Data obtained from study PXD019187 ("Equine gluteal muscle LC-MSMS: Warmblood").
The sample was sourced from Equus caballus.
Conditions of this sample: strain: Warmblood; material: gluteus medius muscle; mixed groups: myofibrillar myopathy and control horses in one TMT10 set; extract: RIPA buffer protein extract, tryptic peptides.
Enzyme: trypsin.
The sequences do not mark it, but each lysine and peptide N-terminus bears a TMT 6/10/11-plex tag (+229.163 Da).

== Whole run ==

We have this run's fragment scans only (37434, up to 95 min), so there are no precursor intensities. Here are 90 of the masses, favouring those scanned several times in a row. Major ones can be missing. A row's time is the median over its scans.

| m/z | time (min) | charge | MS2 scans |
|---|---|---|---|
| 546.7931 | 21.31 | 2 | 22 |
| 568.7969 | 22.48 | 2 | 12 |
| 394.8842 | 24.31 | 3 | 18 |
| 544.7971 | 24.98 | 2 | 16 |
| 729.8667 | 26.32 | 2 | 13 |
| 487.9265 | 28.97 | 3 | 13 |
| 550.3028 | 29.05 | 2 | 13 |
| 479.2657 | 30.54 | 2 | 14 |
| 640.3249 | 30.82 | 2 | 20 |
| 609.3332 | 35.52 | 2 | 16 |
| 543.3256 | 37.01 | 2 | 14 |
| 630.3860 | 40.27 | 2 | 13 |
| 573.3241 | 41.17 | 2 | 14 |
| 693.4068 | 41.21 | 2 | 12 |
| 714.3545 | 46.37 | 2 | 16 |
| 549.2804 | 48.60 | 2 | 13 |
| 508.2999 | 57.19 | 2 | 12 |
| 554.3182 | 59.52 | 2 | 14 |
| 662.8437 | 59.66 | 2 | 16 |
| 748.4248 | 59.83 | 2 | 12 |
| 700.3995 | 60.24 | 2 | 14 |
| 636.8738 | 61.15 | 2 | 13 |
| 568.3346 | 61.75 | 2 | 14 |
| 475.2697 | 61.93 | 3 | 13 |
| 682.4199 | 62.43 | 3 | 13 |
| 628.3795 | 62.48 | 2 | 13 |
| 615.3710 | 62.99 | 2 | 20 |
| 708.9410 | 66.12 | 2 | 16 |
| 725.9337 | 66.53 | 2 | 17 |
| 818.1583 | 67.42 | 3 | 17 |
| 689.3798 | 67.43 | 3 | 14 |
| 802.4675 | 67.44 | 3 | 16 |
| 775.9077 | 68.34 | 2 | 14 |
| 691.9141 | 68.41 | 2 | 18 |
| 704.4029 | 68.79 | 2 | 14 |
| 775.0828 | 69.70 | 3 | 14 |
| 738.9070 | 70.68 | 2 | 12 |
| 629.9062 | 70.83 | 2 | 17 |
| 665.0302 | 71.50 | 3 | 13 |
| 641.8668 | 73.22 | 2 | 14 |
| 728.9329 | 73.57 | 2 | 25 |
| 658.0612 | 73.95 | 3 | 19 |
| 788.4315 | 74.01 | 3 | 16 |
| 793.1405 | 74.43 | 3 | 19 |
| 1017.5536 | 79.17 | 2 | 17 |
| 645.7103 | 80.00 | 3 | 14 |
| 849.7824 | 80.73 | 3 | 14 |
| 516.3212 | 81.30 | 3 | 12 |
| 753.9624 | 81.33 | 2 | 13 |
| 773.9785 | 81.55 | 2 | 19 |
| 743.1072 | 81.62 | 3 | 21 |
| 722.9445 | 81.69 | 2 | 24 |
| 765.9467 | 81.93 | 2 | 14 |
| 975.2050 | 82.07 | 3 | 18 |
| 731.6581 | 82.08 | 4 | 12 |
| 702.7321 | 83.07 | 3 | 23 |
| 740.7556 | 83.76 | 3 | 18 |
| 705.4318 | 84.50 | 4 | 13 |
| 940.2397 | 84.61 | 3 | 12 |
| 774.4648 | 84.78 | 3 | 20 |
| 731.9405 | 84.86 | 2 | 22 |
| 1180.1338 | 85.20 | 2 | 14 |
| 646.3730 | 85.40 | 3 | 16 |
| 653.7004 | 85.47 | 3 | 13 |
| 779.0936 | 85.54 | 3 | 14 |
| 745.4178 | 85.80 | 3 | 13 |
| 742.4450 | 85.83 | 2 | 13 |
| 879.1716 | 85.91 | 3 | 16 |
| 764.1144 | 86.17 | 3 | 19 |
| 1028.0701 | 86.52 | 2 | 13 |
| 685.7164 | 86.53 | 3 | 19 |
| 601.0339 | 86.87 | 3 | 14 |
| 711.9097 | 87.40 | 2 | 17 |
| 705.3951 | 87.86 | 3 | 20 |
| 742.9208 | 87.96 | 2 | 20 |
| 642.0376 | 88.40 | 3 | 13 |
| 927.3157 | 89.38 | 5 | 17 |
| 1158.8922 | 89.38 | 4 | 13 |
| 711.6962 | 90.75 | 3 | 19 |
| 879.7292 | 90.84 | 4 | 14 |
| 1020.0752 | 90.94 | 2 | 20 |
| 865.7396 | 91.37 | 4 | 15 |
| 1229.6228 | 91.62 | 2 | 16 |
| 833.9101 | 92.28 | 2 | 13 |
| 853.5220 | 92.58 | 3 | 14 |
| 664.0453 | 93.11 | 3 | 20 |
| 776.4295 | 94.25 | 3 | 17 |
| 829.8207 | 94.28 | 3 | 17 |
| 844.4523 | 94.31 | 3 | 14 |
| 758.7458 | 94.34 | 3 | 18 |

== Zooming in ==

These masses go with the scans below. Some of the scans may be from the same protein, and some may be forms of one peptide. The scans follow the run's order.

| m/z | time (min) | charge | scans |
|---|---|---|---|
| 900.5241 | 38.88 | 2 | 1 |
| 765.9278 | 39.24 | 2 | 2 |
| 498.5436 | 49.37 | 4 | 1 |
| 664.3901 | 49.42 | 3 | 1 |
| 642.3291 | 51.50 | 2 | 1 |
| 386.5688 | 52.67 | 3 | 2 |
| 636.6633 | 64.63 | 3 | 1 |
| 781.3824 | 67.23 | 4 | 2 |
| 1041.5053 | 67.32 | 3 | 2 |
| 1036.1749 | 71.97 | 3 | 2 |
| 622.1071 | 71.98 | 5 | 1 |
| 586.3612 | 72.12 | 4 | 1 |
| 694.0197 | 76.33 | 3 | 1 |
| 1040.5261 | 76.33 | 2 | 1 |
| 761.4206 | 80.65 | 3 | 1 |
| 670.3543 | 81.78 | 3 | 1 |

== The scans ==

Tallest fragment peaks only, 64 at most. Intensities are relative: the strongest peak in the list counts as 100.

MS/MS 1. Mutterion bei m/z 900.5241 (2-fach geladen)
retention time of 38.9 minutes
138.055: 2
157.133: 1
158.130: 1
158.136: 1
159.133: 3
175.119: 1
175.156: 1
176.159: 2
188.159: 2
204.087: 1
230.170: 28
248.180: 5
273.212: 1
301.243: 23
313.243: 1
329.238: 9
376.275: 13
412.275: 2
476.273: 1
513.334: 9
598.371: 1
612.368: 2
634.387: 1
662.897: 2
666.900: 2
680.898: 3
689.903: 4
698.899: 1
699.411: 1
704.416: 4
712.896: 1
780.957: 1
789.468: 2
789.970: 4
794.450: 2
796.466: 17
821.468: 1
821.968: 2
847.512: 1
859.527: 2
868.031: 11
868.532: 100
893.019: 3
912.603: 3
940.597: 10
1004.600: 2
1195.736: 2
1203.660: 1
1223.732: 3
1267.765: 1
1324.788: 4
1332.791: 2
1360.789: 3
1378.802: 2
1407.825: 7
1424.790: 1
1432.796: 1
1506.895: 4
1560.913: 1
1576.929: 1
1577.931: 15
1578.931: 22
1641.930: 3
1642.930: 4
Assignment: VM[Oxidation]GGGKPWHK, firm, 99%
Annotated peaks: 868.532 is parent-CH4SO^2; 230.170 is tag ion; 301.243 is a1; 796.466 is y4; 376.275 is y1; 940.597 is b6-CH4SO; 513.334 is y2; 329.238 is b1; 1407.825 is y9-CH4SO; 1324.788 is y8; 1360.789 is b9-CH4SO; 1223.732 is b8-CH4SO; 662.897 is y8^2; 1004.600 is b6; 412.275 is b2-CH4SO; 1267.765 is y7; 699.411 is y3; 712.896 is b9^2; 476.273 is b2; 1424.790 is b9; 634.387 is y7^2

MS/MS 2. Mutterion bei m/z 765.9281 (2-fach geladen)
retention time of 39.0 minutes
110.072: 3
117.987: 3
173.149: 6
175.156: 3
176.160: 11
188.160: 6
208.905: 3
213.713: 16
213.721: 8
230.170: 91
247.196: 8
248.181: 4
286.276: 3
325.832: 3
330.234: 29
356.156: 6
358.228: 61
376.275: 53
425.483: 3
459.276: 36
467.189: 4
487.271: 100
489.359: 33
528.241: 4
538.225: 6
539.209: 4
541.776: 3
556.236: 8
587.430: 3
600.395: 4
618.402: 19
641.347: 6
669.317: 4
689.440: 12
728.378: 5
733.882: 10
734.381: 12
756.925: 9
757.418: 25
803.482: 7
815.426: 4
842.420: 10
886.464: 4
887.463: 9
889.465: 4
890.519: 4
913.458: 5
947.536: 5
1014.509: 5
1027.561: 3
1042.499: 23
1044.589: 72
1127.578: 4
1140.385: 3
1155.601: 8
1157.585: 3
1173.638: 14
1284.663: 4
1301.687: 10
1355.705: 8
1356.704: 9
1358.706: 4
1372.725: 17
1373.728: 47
Assignment: QEPGSNAEIK, firm, 99%
Annotated peaks: 487.271 is b2; 230.170 is tag ion; 1044.589 is y8; 358.228 is b1; 376.275 is y1; 459.276 is a2; 489.359 is y2; 330.234 is a1; 757.418 is parent-NH3^2; 1042.499 is b8; 618.402 is y3; 1173.638 is y9; 689.440 is y4; 842.420 is b6; 756.925 is parent-H2O^2; 556.236 is int PGSNAE; 803.482 is y5; 641.347 is b4; 356.156 is int PGSN; 728.378 is b5; 1014.509 is a8; 913.458 is b7; 947.536 is y7; 890.519 is y6; 600.395 is y3-H2O; 1027.561 is y8-NH3

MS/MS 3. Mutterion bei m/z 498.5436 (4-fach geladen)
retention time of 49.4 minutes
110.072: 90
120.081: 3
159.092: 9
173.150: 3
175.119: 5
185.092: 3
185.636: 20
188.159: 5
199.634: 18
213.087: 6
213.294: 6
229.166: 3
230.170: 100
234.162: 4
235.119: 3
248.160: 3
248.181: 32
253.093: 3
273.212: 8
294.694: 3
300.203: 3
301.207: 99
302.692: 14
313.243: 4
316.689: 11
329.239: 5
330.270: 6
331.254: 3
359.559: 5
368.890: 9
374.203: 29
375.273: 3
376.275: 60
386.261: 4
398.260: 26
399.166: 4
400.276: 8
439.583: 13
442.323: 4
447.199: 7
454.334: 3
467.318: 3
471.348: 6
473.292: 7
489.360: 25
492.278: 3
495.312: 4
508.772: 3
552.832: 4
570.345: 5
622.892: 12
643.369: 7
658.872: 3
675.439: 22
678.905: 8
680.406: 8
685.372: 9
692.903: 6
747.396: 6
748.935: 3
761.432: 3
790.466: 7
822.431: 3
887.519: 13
Assignment: APPHDKPDWLK, firm, 99%
Annotated peaks: 230.170 is tag ion; 301.207 is b1; 110.072 is imm H; 376.275 is y1; 374.203 is b5^2; 398.260 is b2; 489.360 is y2; 675.439 is y3; 439.583 is b8^3; 887.519 is y5; 622.892 is y6^2; 316.689 is b4^2; 159.092 is imm W; 685.372 is int DKPD; 368.890 is b6^3; 273.212 is a1; 680.406 is y7^2; 473.292 is int DK; 790.466 is y4; 447.199 is int PPHD; 747.396 is b5; 213.087 is int PD; 471.348 is y2-H2O; 570.345 is int DKP; 552.832 is b6^2; 495.312 is b3; 399.166 is int PDW; 235.119 is int PH; 658.872 is b8^2; 253.093 is int HD; 185.092 is int PD-CO; 467.318 is a3; 748.935 is y8^2

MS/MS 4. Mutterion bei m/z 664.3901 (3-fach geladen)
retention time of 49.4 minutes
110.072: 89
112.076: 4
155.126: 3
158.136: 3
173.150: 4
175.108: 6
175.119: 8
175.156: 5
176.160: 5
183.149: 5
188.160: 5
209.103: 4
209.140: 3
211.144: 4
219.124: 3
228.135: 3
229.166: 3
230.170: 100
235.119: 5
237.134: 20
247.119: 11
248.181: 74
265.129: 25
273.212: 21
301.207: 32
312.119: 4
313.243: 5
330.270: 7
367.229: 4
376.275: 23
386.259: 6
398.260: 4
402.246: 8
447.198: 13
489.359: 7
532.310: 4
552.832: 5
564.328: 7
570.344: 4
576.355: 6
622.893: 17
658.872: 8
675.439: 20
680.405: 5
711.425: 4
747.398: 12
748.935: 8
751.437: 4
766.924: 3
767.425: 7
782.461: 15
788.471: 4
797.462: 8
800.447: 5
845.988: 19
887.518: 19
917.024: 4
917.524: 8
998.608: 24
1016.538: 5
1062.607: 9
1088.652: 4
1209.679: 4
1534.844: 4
Same neutral mass as scan 3, at another charge and at about the same time. Recurring here: scan 3's b8^2, y1, y2, y3, y5, y6^2, y7^2 and y8^2.
Assignment: APPHDKPDWLK, firm, 99%
Annotated peaks: 230.170 is tag ion; 110.072 is imm H; 301.207 is b1; 376.275 is y1; 273.212 is a1; 675.439 is y3; 845.988 is y10^2; 887.518 is y5; 622.893 is y6^2; 447.198 is int PPHD; 747.398 is b5; 748.935 is y8^2; 797.462 is y9^2; 658.872 is b8^2; 564.328 is y10^3; 489.359 is y2; 552.832 is b6^2; 680.405 is y7^2; 398.260 is b2; 570.344 is int DKP

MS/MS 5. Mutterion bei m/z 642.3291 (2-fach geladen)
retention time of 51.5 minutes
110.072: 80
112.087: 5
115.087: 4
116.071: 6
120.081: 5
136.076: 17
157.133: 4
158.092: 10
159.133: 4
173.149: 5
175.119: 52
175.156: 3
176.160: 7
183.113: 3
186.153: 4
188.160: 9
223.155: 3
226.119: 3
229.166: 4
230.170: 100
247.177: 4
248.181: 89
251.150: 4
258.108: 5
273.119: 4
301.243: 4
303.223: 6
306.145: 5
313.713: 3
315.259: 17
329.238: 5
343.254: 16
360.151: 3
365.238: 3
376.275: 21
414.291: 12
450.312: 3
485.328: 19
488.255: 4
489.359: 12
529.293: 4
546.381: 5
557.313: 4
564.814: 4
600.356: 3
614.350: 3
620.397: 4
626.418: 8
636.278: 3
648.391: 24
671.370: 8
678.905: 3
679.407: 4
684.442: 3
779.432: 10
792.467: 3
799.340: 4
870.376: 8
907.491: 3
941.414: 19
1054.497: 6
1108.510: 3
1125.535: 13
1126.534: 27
Assignment: IAAYMQSDR, firm, 99%
Annotated peaks: 230.170 is tag ion; 175.119 is y1; 648.391 is b4; 485.328 is b3; 941.414 is y8; 315.259 is a1; 136.076 is imm Y; 343.254 is b1; 414.291 is b2; 158.092 is y1-NH3; 779.432 is b5; 870.376 is y7; 306.145 is int AAY; 112.087 is imm R-NH3; 620.397 is a4; 273.119 is y2-NH3; 799.340 is y6; 360.151 is y3-NH3; 636.278 is y5; 907.491 is b6

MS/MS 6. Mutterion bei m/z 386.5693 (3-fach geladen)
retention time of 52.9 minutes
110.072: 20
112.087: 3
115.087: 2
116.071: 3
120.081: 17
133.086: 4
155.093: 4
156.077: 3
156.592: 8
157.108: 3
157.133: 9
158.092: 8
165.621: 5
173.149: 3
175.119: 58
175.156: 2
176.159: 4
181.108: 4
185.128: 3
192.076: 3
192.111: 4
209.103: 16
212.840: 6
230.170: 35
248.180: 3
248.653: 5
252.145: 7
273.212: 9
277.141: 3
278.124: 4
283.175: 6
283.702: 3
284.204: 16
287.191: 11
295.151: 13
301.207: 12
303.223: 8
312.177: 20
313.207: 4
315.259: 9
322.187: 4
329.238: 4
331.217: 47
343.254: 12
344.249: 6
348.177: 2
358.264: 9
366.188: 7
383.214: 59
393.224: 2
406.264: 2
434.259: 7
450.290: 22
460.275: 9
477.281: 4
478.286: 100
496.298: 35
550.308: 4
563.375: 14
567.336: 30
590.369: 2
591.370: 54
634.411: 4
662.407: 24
Assignment: TFLALAHR, firm, 99%
Annotated peaks: 478.286 is b2; 383.214 is y3; 175.119 is y1; 591.370 is b3; 331.217 is b1; 496.298 is y4; 230.170 is tag ion; 567.336 is y5; 662.407 is b4; 450.290 is a2; 312.177 is y2; 110.072 is imm H; 120.081 is imm F; 209.103 is int AH; 563.375 is a3; 295.151 is y2-NH3; 157.133 is int LA-CO; 460.275 is b2-H2O; 303.223 is a1; 158.092 is y1-NH3; 156.592 is y2^2; 366.188 is y3-NH3; 248.653 is y4^2; 181.108 is int AH-CO; 192.111 is y3^2; 550.308 is y5-NH3; 322.187 is int LAH; 634.411 is a4; 185.128 is int LA; 112.087 is imm R-NH3; 157.108 is y1-H2O; 393.224 is int ALAH

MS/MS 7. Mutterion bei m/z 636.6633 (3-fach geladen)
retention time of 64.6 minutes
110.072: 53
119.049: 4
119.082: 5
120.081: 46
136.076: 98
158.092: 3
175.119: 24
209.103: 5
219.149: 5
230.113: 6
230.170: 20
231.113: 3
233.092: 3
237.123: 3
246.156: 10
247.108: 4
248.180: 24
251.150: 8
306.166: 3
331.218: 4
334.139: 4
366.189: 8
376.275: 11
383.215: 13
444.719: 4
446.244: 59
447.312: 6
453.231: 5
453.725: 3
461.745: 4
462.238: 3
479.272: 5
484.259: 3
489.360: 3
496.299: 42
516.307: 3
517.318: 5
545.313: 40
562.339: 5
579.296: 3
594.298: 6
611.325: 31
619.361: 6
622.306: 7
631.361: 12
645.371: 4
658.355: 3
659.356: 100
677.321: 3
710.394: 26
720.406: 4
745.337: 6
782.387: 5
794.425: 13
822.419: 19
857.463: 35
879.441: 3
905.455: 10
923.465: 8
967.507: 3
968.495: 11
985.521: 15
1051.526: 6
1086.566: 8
Assignment: TDVNYTQFVDLHAR, firm, 99%
Annotated peaks: 659.356 is b4; 136.076 is imm Y; 446.244 is b2; 110.072 is imm H; 120.081 is imm F; 496.299 is y4; 545.313 is b3; 857.463 is y7; 611.325 is y5; 710.394 is y6; 175.119 is y1; 230.170 is tag ion; 822.419 is b5; 985.521 is y8; 794.425 is a5; 383.215 is y3; 631.361 is a4; 968.495 is y8-NH3; 905.455 is b6-H2O; 246.156 is y2; 1086.566 is y9; 366.189 is y3-NH3; 923.465 is b6; 251.150 is int LH; 230.113 is int TQ; 594.298 is y5-NH3; 1051.526 is b7; 209.103 is int HA; 479.272 is y4-NH3; 517.318 is a3; 331.218 is b1; 158.092 is y1-NH3; 967.507 is y8-H2O; 306.166 is y5^2; 484.259 is y8-H2O^2

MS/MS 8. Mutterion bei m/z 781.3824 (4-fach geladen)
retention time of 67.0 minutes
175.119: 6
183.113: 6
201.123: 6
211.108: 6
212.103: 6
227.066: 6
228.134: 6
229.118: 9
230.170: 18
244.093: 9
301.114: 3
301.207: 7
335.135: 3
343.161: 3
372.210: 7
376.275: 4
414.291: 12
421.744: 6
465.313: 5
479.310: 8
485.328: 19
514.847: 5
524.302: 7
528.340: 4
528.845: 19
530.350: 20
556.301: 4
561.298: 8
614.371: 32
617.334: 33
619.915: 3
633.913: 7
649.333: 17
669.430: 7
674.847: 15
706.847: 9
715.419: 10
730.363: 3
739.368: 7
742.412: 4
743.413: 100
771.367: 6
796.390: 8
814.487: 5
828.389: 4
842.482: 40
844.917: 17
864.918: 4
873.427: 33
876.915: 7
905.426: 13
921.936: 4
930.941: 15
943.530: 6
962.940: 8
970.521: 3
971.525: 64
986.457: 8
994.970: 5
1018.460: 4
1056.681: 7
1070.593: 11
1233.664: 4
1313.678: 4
Assignment: ALAEEVEVQDGPNEDGEM[Oxidation]FMRPGK, tentative, 50% / ALAEEVEVQDGPNEDGEMFM[Oxidation]RPGK, tentative, 50%
The site of the modification is ambiguous.
Annotated peaks (first sequence): 743.413 is b5; 971.525 is b7; 842.482 is b6; 873.427 is y14-CH4SO^2; 617.334 is y9-CH4SO^2; 614.371 is b4; 530.350 is y3; 485.328 is b3; 230.170 is tag ion; 844.917 is y13-CH4SO^2; 649.333 is y9^2; 930.941 is y15-CH4SO^2; 674.847 is y10-CH4SO^2; 905.426 is y14^2; 414.291 is b2; 1070.593 is b8; 715.419 is a5; 229.118 is int EV; 244.093 is int QD; 706.847 is y10^2; 796.390 is y12-CH4SO^2; 962.940 is y15^2; 876.915 is y13^2; 669.430 is y4-NH3; 524.302 is y7-CH4SO^2; 739.368 is y11-CH4SO^2; 301.207 is b1; 201.123 is int EV-CO; 212.103 is int PN; 771.367 is y11^2; 943.530 is a7; 211.108 is int EV-H2O; 228.134 is int VQ; 814.487 is a6; 828.389 is y12^2; 556.301 is y7^2; 1018.460 is y16-NH3^2; 376.275 is y1; 1313.678 is b10; 1233.664 is y9-CH4SO; 301.114 is int QDG; 343.161 is int VQD

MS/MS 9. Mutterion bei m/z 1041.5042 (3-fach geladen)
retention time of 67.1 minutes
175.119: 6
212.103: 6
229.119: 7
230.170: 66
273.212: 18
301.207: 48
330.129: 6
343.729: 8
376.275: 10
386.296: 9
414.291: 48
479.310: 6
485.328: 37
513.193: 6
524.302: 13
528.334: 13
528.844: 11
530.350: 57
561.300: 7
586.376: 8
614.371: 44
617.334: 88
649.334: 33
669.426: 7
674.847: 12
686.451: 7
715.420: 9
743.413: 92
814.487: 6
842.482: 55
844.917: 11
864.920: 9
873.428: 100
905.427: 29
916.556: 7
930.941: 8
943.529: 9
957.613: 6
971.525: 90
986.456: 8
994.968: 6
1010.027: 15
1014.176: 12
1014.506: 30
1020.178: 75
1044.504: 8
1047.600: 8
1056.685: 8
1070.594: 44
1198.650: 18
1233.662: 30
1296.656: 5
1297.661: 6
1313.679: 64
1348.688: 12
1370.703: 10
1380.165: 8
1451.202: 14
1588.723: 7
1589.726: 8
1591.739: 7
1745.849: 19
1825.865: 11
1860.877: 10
Assignment: ALAEEVEVQDGPNEDGEM[Oxidation]FMRPGK, tentative, 55% / ALAEEVEVQDGPNEDGEMFM[Oxidation]RPGK, tentative, 40%
The site of the modification is ambiguous.
Annotated peaks (first sequence): 873.428 is y14-CH4SO^2; 743.413 is b5; 971.525 is b7; 617.334 is y9-CH4SO^2; 1020.178 is parent-CH4SO^3; 230.170 is tag ion; 1313.679 is b10; 530.350 is y3; 842.482 is b6; 414.291 is b2; 301.207 is b1; 614.371 is b4; 1070.594 is b8; 485.328 is b3; 649.334 is y9^2; 1233.662 is y9-CH4SO; 905.427 is y14^2; 1745.849 is y14-CH4SO; 273.212 is a1; 1198.650 is b9; 1348.688 is y10-CH4SO; 1825.865 is b15; 376.275 is y1; 1860.877 is y15-CH4SO; 1370.703 is b11; 386.296 is a2; 715.420 is a5; 943.529 is a7; 586.376 is a4; 1047.600 is y7-CH4SO; 343.729 is y4^2; 686.451 is y4; 229.119 is int EV; 669.426 is y4-NH3; 1297.661 is y9; 814.487 is a6; 513.193 is int PNEDG; 330.129 is int AEE; 212.103 is int PN; 1296.656 is b10-NH3

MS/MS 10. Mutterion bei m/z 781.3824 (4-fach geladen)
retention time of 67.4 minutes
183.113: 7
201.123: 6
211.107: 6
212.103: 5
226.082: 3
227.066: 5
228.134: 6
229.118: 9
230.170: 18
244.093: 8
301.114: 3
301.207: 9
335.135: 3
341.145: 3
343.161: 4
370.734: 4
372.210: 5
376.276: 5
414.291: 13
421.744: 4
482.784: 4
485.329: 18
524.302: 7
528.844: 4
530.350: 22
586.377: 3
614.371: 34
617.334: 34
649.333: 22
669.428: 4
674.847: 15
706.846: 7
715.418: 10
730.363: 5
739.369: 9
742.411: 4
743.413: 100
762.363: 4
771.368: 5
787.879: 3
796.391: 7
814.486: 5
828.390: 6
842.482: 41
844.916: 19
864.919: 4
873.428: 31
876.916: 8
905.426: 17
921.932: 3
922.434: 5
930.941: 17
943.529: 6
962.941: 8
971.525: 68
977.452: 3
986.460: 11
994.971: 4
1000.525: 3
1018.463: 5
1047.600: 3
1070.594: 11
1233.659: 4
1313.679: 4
Assignment: ALAEEVEVQDGPNEDGEM[Oxidation]FMRPGK, fair, 80% / ALAEEVEVQDGPNEDGEMFM[Oxidation]RPGK, speculative, 20%
The site of the modification is ambiguous.
Annotated peaks (first sequence): 743.413 is b5; 971.525 is b7; 842.482 is b6; 617.334 is y9-CH4SO^2; 614.371 is b4; 873.428 is y14-CH4SO^2; 530.350 is y3; 649.333 is y9^2; 844.916 is y13-CH4SO^2; 485.329 is b3; 230.170 is tag ion; 905.426 is y14^2; 930.941 is y15-CH4SO^2; 674.847 is y10-CH4SO^2; 414.291 is b2; 1070.594 is b8; 715.418 is a5; 301.207 is b1; 229.118 is int EV; 739.369 is y11-CH4SO^2; 962.941 is y15^2; 244.093 is int QD; 876.916 is y13^2; 706.846 is y10^2; 796.391 is y12-CH4SO^2; 211.107 is int EV-H2O; 201.123 is int EV-CO; 828.390 is y12^2; 228.134 is int VQ; 943.529 is a7; 212.103 is int PN; 771.368 is y11^2; 814.486 is a6; 1018.463 is y16-NH3^2; 376.276 is y1; 1313.679 is b10; 762.363 is y11-H2O^2; 1233.659 is y9-CH4SO; 669.428 is y4-NH3; 482.784 is y6^2; 343.161 is int VQD; 586.377 is a4; 1047.600 is y7-CH4SO; 341.145 is int PNE; 301.114 is int QDG

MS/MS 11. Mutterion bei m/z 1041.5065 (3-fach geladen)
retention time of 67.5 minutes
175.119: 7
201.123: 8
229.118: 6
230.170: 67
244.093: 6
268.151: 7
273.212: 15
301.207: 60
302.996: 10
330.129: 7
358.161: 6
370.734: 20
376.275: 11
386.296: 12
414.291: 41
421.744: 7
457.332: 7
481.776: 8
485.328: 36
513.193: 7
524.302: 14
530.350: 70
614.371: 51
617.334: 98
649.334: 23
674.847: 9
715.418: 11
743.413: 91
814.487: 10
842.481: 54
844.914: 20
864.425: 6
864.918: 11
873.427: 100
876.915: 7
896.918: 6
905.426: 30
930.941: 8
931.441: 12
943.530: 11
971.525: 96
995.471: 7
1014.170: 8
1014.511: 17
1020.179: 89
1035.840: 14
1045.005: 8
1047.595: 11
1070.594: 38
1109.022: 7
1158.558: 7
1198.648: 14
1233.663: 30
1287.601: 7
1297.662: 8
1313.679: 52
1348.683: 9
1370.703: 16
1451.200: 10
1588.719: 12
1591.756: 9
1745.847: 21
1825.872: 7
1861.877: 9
Assignment: ALAEEVEVQDGPNEDGEMFM[Oxidation]RPGK, tentative, 55% / ALAEEVEVQDGPNEDGEM[Oxidation]FMRPGK, tentative, 40%
The site of the modification is ambiguous.
Annotated peaks (first sequence): 873.427 is y14-CH4SO^2; 617.334 is y9-CH4SO^2; 971.525 is b7; 743.413 is b5; 1020.179 is parent-CH4SO^3; 530.350 is y3; 230.170 is tag ion; 301.207 is b1; 842.481 is b6; 1313.679 is b10; 614.371 is b4; 414.291 is b2; 1070.594 is b8; 485.328 is b3; 905.426 is y14^2; 1233.663 is y9-CH4SO; 649.334 is y9^2; 1745.847 is y14-CH4SO; 844.914 is y13-CH4SO^2; 1370.703 is b11; 273.212 is a1; 1035.840 is parent-NH3^3; 1198.648 is b9; 386.296 is a2; 715.418 is a5; 1047.595 is y7-CH4SO; 376.275 is y1; 943.530 is a7; 814.487 is a6; 1591.756 is y12-CH4SO; 1348.683 is y10-CH4SO; 1297.662 is y9; 201.123 is int EV-CO; 876.915 is y13^2; 513.193 is int PNEDG; 1825.872 is b15; 457.332 is a3; 330.129 is int AEE; 896.918 is y14-NH3^2; 358.161 is int EEV; 244.093 is int QD; 229.118 is int EV

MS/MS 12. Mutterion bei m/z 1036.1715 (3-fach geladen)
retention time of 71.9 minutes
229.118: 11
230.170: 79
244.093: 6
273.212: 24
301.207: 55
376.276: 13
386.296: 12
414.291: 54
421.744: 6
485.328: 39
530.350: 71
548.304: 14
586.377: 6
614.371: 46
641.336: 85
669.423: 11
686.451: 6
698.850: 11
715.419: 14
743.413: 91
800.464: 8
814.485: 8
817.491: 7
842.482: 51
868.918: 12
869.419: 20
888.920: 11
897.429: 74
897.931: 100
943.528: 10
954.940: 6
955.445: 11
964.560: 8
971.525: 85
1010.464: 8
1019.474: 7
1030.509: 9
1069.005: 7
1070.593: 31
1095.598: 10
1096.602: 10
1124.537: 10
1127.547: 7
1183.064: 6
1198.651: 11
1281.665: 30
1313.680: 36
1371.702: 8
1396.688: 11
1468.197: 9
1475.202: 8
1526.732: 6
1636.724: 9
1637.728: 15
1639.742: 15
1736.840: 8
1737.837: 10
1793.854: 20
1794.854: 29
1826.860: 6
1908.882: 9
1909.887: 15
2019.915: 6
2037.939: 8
Assignment: ALAEEVEVQDGPNEDGEMFMRPGK, firm, 99%
Annotated peaks: 897.931 is y14^2+i; 743.413 is b5; 641.336 is y9^2; 971.525 is b7; 230.170 is tag ion; 897.429 is y14^2; 530.350 is y3; 301.207 is b1; 414.291 is b2; 842.482 is b6; 614.371 is b4; 485.328 is b3; 1313.680 is b10; 1070.593 is b8; 1281.665 is y9; 1794.854 is y14+i; 273.212 is a1; 869.419 is y13^2+i; 1793.854 is y14; 1909.887 is y15+i; 715.419 is a5; 548.304 is y7^2; 376.276 is y1; 868.918 is y13^2; 386.296 is a2; 1198.651 is b9; 698.850 is y10^2; 955.445 is y15^2+i; 229.118 is int EV; 669.423 is y4-NH3; 888.920 is y14-NH3^2; 1396.688 is y10; 1737.837 is y13+i; 1096.602 is y7+i; 943.528 is a7; 1095.598 is y7; 1908.882 is y15; 1030.509 is parent-NH3^3; 964.560 is y6; 814.485 is a6; 1010.464 is y16-NH3^2; 1736.840 is y13; 800.464 is y5-NH3; 817.491 is y5; 686.451 is y4; 244.093 is int QD; 2019.915 is y16-NH3; 586.377 is a4; 954.940 is y15^2

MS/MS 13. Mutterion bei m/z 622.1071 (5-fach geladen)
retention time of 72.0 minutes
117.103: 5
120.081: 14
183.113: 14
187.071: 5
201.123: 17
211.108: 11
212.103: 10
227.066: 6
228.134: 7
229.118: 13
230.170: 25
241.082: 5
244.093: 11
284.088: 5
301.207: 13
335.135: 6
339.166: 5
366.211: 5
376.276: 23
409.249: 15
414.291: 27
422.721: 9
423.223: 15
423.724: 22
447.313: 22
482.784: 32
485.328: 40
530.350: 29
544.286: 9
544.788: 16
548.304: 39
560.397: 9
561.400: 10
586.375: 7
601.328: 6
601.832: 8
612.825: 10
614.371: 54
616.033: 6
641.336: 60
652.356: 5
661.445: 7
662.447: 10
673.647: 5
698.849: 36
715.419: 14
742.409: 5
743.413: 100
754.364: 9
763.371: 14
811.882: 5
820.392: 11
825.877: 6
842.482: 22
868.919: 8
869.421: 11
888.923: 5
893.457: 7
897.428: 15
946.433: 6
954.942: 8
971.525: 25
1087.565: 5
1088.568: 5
The same neutral mass as scan 12, in a different charge state and at about the same time. The peaks in common include that scan's y1, y3, y7^2, y9^2, y10^2, y13^2, y14^2 and y15^2.
Assignment: ALAEEVEVQDGPNEDGEMFMRPGK, firm, 99%
Annotated peaks: 743.413 is b5; 641.336 is y9^2; 614.371 is b4; 485.328 is b3; 548.304 is y7^2; 698.849 is y10^2; 482.784 is y6^2; 530.350 is y3; 414.291 is b2; 230.170 is tag ion; 971.525 is b7; 376.276 is y1; 842.482 is b6; 201.123 is int EV-CO; 897.428 is y14^2; 409.249 is y5^2; 715.419 is a5; 763.371 is y11^2; 120.081 is imm F; 301.207 is b1; 229.118 is int EV; 820.392 is y12^2; 244.093 is int QD; 869.421 is y13^2+i; 211.108 is int EV-H2O; 612.825 is y8^2; 212.103 is int PN; 754.364 is y11-H2O^2; 868.919 is y13^2; 954.942 is y15^2; 228.134 is int VQ; 586.375 is a4; 946.433 is y15-NH3^2; 187.071 is int GE; 811.882 is y12-NH3^2; 888.923 is y14-NH3^2

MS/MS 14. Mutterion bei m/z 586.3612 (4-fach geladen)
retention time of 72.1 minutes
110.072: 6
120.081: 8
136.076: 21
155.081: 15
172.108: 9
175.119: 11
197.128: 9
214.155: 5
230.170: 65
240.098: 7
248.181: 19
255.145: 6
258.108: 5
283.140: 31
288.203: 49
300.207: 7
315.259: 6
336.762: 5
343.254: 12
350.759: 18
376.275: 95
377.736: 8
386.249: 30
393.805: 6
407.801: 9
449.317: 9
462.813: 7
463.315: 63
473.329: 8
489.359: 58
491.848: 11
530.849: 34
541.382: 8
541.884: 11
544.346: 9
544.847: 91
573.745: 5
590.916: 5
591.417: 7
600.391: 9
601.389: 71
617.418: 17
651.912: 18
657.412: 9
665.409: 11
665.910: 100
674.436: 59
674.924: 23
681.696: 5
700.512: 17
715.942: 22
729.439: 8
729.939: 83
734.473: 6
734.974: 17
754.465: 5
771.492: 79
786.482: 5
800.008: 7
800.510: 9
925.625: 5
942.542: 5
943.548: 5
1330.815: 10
Assignment: LKPQYLEQLPGQLK, firm, 99%
Annotated peaks: 665.910 is b7^2; 376.275 is y1; 544.847 is b5^2; 729.939 is b8^2; 771.492 is y5; 601.389 is b6^2; 230.170 is tag ion; 463.315 is b4^2; 674.436 is y4; 489.359 is y2; 283.140 is int PGQ; 386.249 is y5^2; 136.076 is imm Y; 350.759 is b2^2; 617.418 is y3; 700.512 is b2; 155.081 is int PG; 343.254 is b1; 1330.815 is b7; 600.391 is y3-NH3; 657.412 is y4-NH3; 377.736 is y5-NH3^2; 240.098 is int EQ-H2O; 315.259 is a1; 925.625 is b4; 754.465 is y5-NH3; 786.482 is b9^2; 258.108 is int EQ

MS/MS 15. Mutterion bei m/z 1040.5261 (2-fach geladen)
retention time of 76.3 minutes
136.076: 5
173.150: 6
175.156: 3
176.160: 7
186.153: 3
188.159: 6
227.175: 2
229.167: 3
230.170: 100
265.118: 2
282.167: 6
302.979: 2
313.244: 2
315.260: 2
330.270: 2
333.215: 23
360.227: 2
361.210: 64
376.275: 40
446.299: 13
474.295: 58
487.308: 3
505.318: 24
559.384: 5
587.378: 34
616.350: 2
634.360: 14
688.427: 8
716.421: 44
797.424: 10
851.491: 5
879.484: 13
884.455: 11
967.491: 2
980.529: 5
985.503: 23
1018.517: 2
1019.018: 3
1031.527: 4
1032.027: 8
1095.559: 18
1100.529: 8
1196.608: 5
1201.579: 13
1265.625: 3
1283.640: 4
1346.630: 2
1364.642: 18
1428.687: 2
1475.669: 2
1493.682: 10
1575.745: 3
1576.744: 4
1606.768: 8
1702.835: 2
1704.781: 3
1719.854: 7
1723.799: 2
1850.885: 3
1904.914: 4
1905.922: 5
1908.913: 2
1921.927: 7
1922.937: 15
Assignment: MLLEYTDTSYEEK, firm, 99%
Annotated peaks: 230.170 is tag ion; 361.210 is b1; 474.295 is b2; 716.421 is b4; 376.275 is y1; 587.378 is b3; 505.318 is y2; 985.503 is y6; 333.215 is a1; 1095.559 is b7; 1364.642 is y9; 634.360 is y3; 446.299 is a2; 879.484 is b5; 1201.579 is y8; 884.455 is y5; 1493.682 is y10; 797.424 is y4; 1606.768 is y11; 688.427 is a4; 1032.027 is parent-NH3^2; 1100.529 is y7; 1719.854 is y12; 1196.608 is b8; 980.529 is b6; 136.076 is imm Y; 559.384 is a3; 851.491 is a5; 1283.640 is b9; 1031.527 is parent-H2O^2; 1576.744 is b11+i; 1704.781 is b12; 1575.745 is b11; 487.308 is y2-H2O; 1265.625 is b9-H2O; 1428.687 is b10-H2O; 1475.669 is y10-H2O; 967.491 is y6-H2O; 227.175 is int LL; 1346.630 is y9-H2O; 265.118 is int YT; 616.350 is y3-H2O; 1702.835 is y12-NH3

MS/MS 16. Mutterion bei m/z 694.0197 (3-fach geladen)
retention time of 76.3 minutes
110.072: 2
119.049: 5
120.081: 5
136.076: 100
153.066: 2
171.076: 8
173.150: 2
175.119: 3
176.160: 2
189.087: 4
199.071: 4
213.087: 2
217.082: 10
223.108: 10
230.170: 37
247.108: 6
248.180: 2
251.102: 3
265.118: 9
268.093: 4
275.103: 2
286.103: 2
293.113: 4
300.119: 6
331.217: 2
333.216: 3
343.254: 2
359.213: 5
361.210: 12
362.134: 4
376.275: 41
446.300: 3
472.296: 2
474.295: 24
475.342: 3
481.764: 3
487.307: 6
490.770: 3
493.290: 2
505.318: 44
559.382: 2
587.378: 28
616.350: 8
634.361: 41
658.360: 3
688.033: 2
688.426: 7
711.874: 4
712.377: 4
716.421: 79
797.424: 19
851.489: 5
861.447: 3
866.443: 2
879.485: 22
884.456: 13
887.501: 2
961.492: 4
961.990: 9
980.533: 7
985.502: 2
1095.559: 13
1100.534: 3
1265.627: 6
Same neutral mass as scan 15, in a different charge state and at about the same time. The peaks in common include that scan's b7, y1, y2, y3, y4, y5, y6 and y7.
Assignment: MLLEYTDTSYEEK, firm, 99%
Annotated peaks: 136.076 is imm Y; 716.421 is b4; 505.318 is y2; 376.275 is y1; 634.361 is y3; 230.170 is tag ion; 587.378 is b3; 474.295 is b2; 879.485 is b5; 797.424 is y4; 1095.559 is b7; 884.456 is y5; 361.210 is b1; 217.082 is int TD; 223.108 is int SY-CO; 265.118 is int YT; 616.350 is y3-H2O; 171.076 is int TS-H2O; 980.533 is b6; 688.426 is a4; 247.108 is int YT-H2O; 1265.627 is b9-H2O; 487.307 is y2-H2O; 851.489 is a5; 189.087 is int TS; 199.071 is int TD-H2O; 293.113 is int EY; 1100.534 is y7; 333.216 is a1; 446.300 is a2; 251.102 is int SY; 985.502 is y6; 866.443 is y5-H2O; 275.103 is int EY-H2O; 559.382 is a3

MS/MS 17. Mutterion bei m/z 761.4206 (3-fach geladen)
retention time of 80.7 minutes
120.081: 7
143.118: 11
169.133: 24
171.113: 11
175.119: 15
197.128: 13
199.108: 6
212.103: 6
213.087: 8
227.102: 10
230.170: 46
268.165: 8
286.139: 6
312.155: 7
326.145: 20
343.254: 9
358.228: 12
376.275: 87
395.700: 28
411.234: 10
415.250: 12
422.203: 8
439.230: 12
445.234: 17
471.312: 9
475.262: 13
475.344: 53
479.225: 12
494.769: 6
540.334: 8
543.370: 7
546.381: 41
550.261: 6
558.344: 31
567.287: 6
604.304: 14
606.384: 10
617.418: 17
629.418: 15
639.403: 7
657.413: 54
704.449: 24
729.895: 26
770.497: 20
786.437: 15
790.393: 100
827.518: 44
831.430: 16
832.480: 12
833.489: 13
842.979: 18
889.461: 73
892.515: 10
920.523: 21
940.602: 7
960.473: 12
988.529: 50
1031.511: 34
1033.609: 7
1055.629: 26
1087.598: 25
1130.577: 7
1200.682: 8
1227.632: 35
Assignment: LGASVIGIDPVAENIETAQR, firm, 99%
Annotated peaks: 657.413 is b5; 230.170 is tag ion; 827.518 is b7; 1227.632 is y11; 1031.511 is y9; 558.344 is b4; 1055.629 is b9; 770.497 is b6; 831.430 is y7; 629.418 is a5; 175.119 is y1; 604.304 is y5; 475.262 is y4; 960.473 is y8; 343.254 is b1; 471.312 is b3; 540.334 is b4-H2O; 268.165 is int PVA; 639.403 is b5-H2O; 1130.577 is y10; 312.155 is int DPV; 940.602 is b8; 286.139 is int GID

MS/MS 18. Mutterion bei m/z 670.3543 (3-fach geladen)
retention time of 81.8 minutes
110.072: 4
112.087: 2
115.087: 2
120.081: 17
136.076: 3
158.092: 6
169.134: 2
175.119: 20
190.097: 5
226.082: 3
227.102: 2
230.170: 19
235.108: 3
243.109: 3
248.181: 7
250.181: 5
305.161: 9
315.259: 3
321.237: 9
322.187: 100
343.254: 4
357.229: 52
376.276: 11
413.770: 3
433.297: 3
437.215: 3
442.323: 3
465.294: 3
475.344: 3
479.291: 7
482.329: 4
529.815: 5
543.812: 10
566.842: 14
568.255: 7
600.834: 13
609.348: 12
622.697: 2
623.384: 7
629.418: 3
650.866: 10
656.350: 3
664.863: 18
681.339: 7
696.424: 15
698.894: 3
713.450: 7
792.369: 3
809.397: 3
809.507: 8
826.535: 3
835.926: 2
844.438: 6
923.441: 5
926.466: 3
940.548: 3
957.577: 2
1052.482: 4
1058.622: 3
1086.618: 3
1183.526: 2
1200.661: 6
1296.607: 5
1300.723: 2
Assignment: IRVDIMENQIMDFR, firm, 99%
Annotated peaks: 322.187 is y2; 357.229 is b4^2; 175.119 is y1; 230.170 is tag ion; 664.863 is b9^2; 120.081 is imm F; 696.424 is b4-NH3; 600.834 is b8^2; 543.812 is b7^2; 305.161 is y2-NH3; 809.507 is b5-NH3; 713.450 is b4; 681.339 is y5; 479.291 is b6^2; 568.255 is y4; 844.438 is b12^2; 1200.661 is b8; 158.092 is y1-NH3; 923.441 is y7; 1296.607 is y10; 250.181 is b2^2; 343.254 is b1; 482.329 is b2-NH3; 1052.482 is y8; 656.350 is b9-NH3^2; 437.215 is y3; 413.770 is b5^2; 826.535 is b5; 809.397 is y6; 1086.618 is b7; 243.109 is int NQ; 1058.622 is a7; 940.548 is b6-NH3; 792.369 is y6-NH3; 315.259 is a1; 1183.526 is y9; 835.926 is b12-NH3^2; 112.087 is imm R-NH3; 957.577 is b6

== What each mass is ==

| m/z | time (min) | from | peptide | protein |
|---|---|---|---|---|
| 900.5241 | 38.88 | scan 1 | VM[Oxidation]GGGKPWHK | Cysteine and glycine rich protein 3 (A0A9L0R9H3) |
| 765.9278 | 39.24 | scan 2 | QEPGSNAEIK | GPX4 |
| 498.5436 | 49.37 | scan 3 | APPHDKPDWLK | NDUFC1 |
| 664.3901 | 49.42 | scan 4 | APPHDKPDWLK | NDUFC1 |
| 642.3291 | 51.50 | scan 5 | IAAYMQSDR | Glutathione S-transferase (A0A9L0SR64) |
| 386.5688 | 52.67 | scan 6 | TFLALAHR | COQ3 |
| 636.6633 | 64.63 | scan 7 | TDVNYTQFVDLHAR | GPX4 |
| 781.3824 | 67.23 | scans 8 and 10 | ALAEEVEVQDGPNEDGEM[Oxidation]FMRPGK (site uncertain) | CYC1 |
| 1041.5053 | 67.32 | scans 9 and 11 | ALAEEVEVQDGPNEDGEM[Oxidation]FMRPGK (site uncertain) | CYC1 |
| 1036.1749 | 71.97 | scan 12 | ALAEEVEVQDGPNEDGEMFMRPGK | CYC1 |
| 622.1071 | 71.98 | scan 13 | ALAEEVEVQDGPNEDGEMFMRPGK | CYC1 |
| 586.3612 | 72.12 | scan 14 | LKPQYLEQLPGQLK | Glutathione S-transferase (A0A9L0SR64) |
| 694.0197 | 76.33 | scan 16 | MLLEYTDTSYEEK | Glutathione S-transferase (A0A9L0SR64) |
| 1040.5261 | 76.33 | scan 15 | MLLEYTDTSYEEK | Glutathione S-transferase (A0A9L0SR64) |
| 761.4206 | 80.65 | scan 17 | LGASVIGIDPVAENIETAQR | COQ3 |
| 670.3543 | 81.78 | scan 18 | IRVDIMENQIMDFR | Glutathione S-transferase (A0A9L0SR64) |

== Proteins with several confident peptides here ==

- Scans 2 and 7: 2 peptides of Glutathione peroxidase (GPX4, A0A9L0SC65). These scans cover residues 70-83 and 102-111 of its 235 residues.
- Scans 5, 14, 15, 16 and 18: 4 peptides of Glutathione S-transferase (A0A9L0SR64). These scans cover residues 182-194, 258-271, 286-299 and 357-365 of its 384 residues.
- Scans 6 and 17: 2 peptides of Ubiquinone biosynthesis O-methyltransferase, mitochondrial (COQ3, A0A9L0R060). These scans cover residues 100-107 and 168-187 of its 370 residues.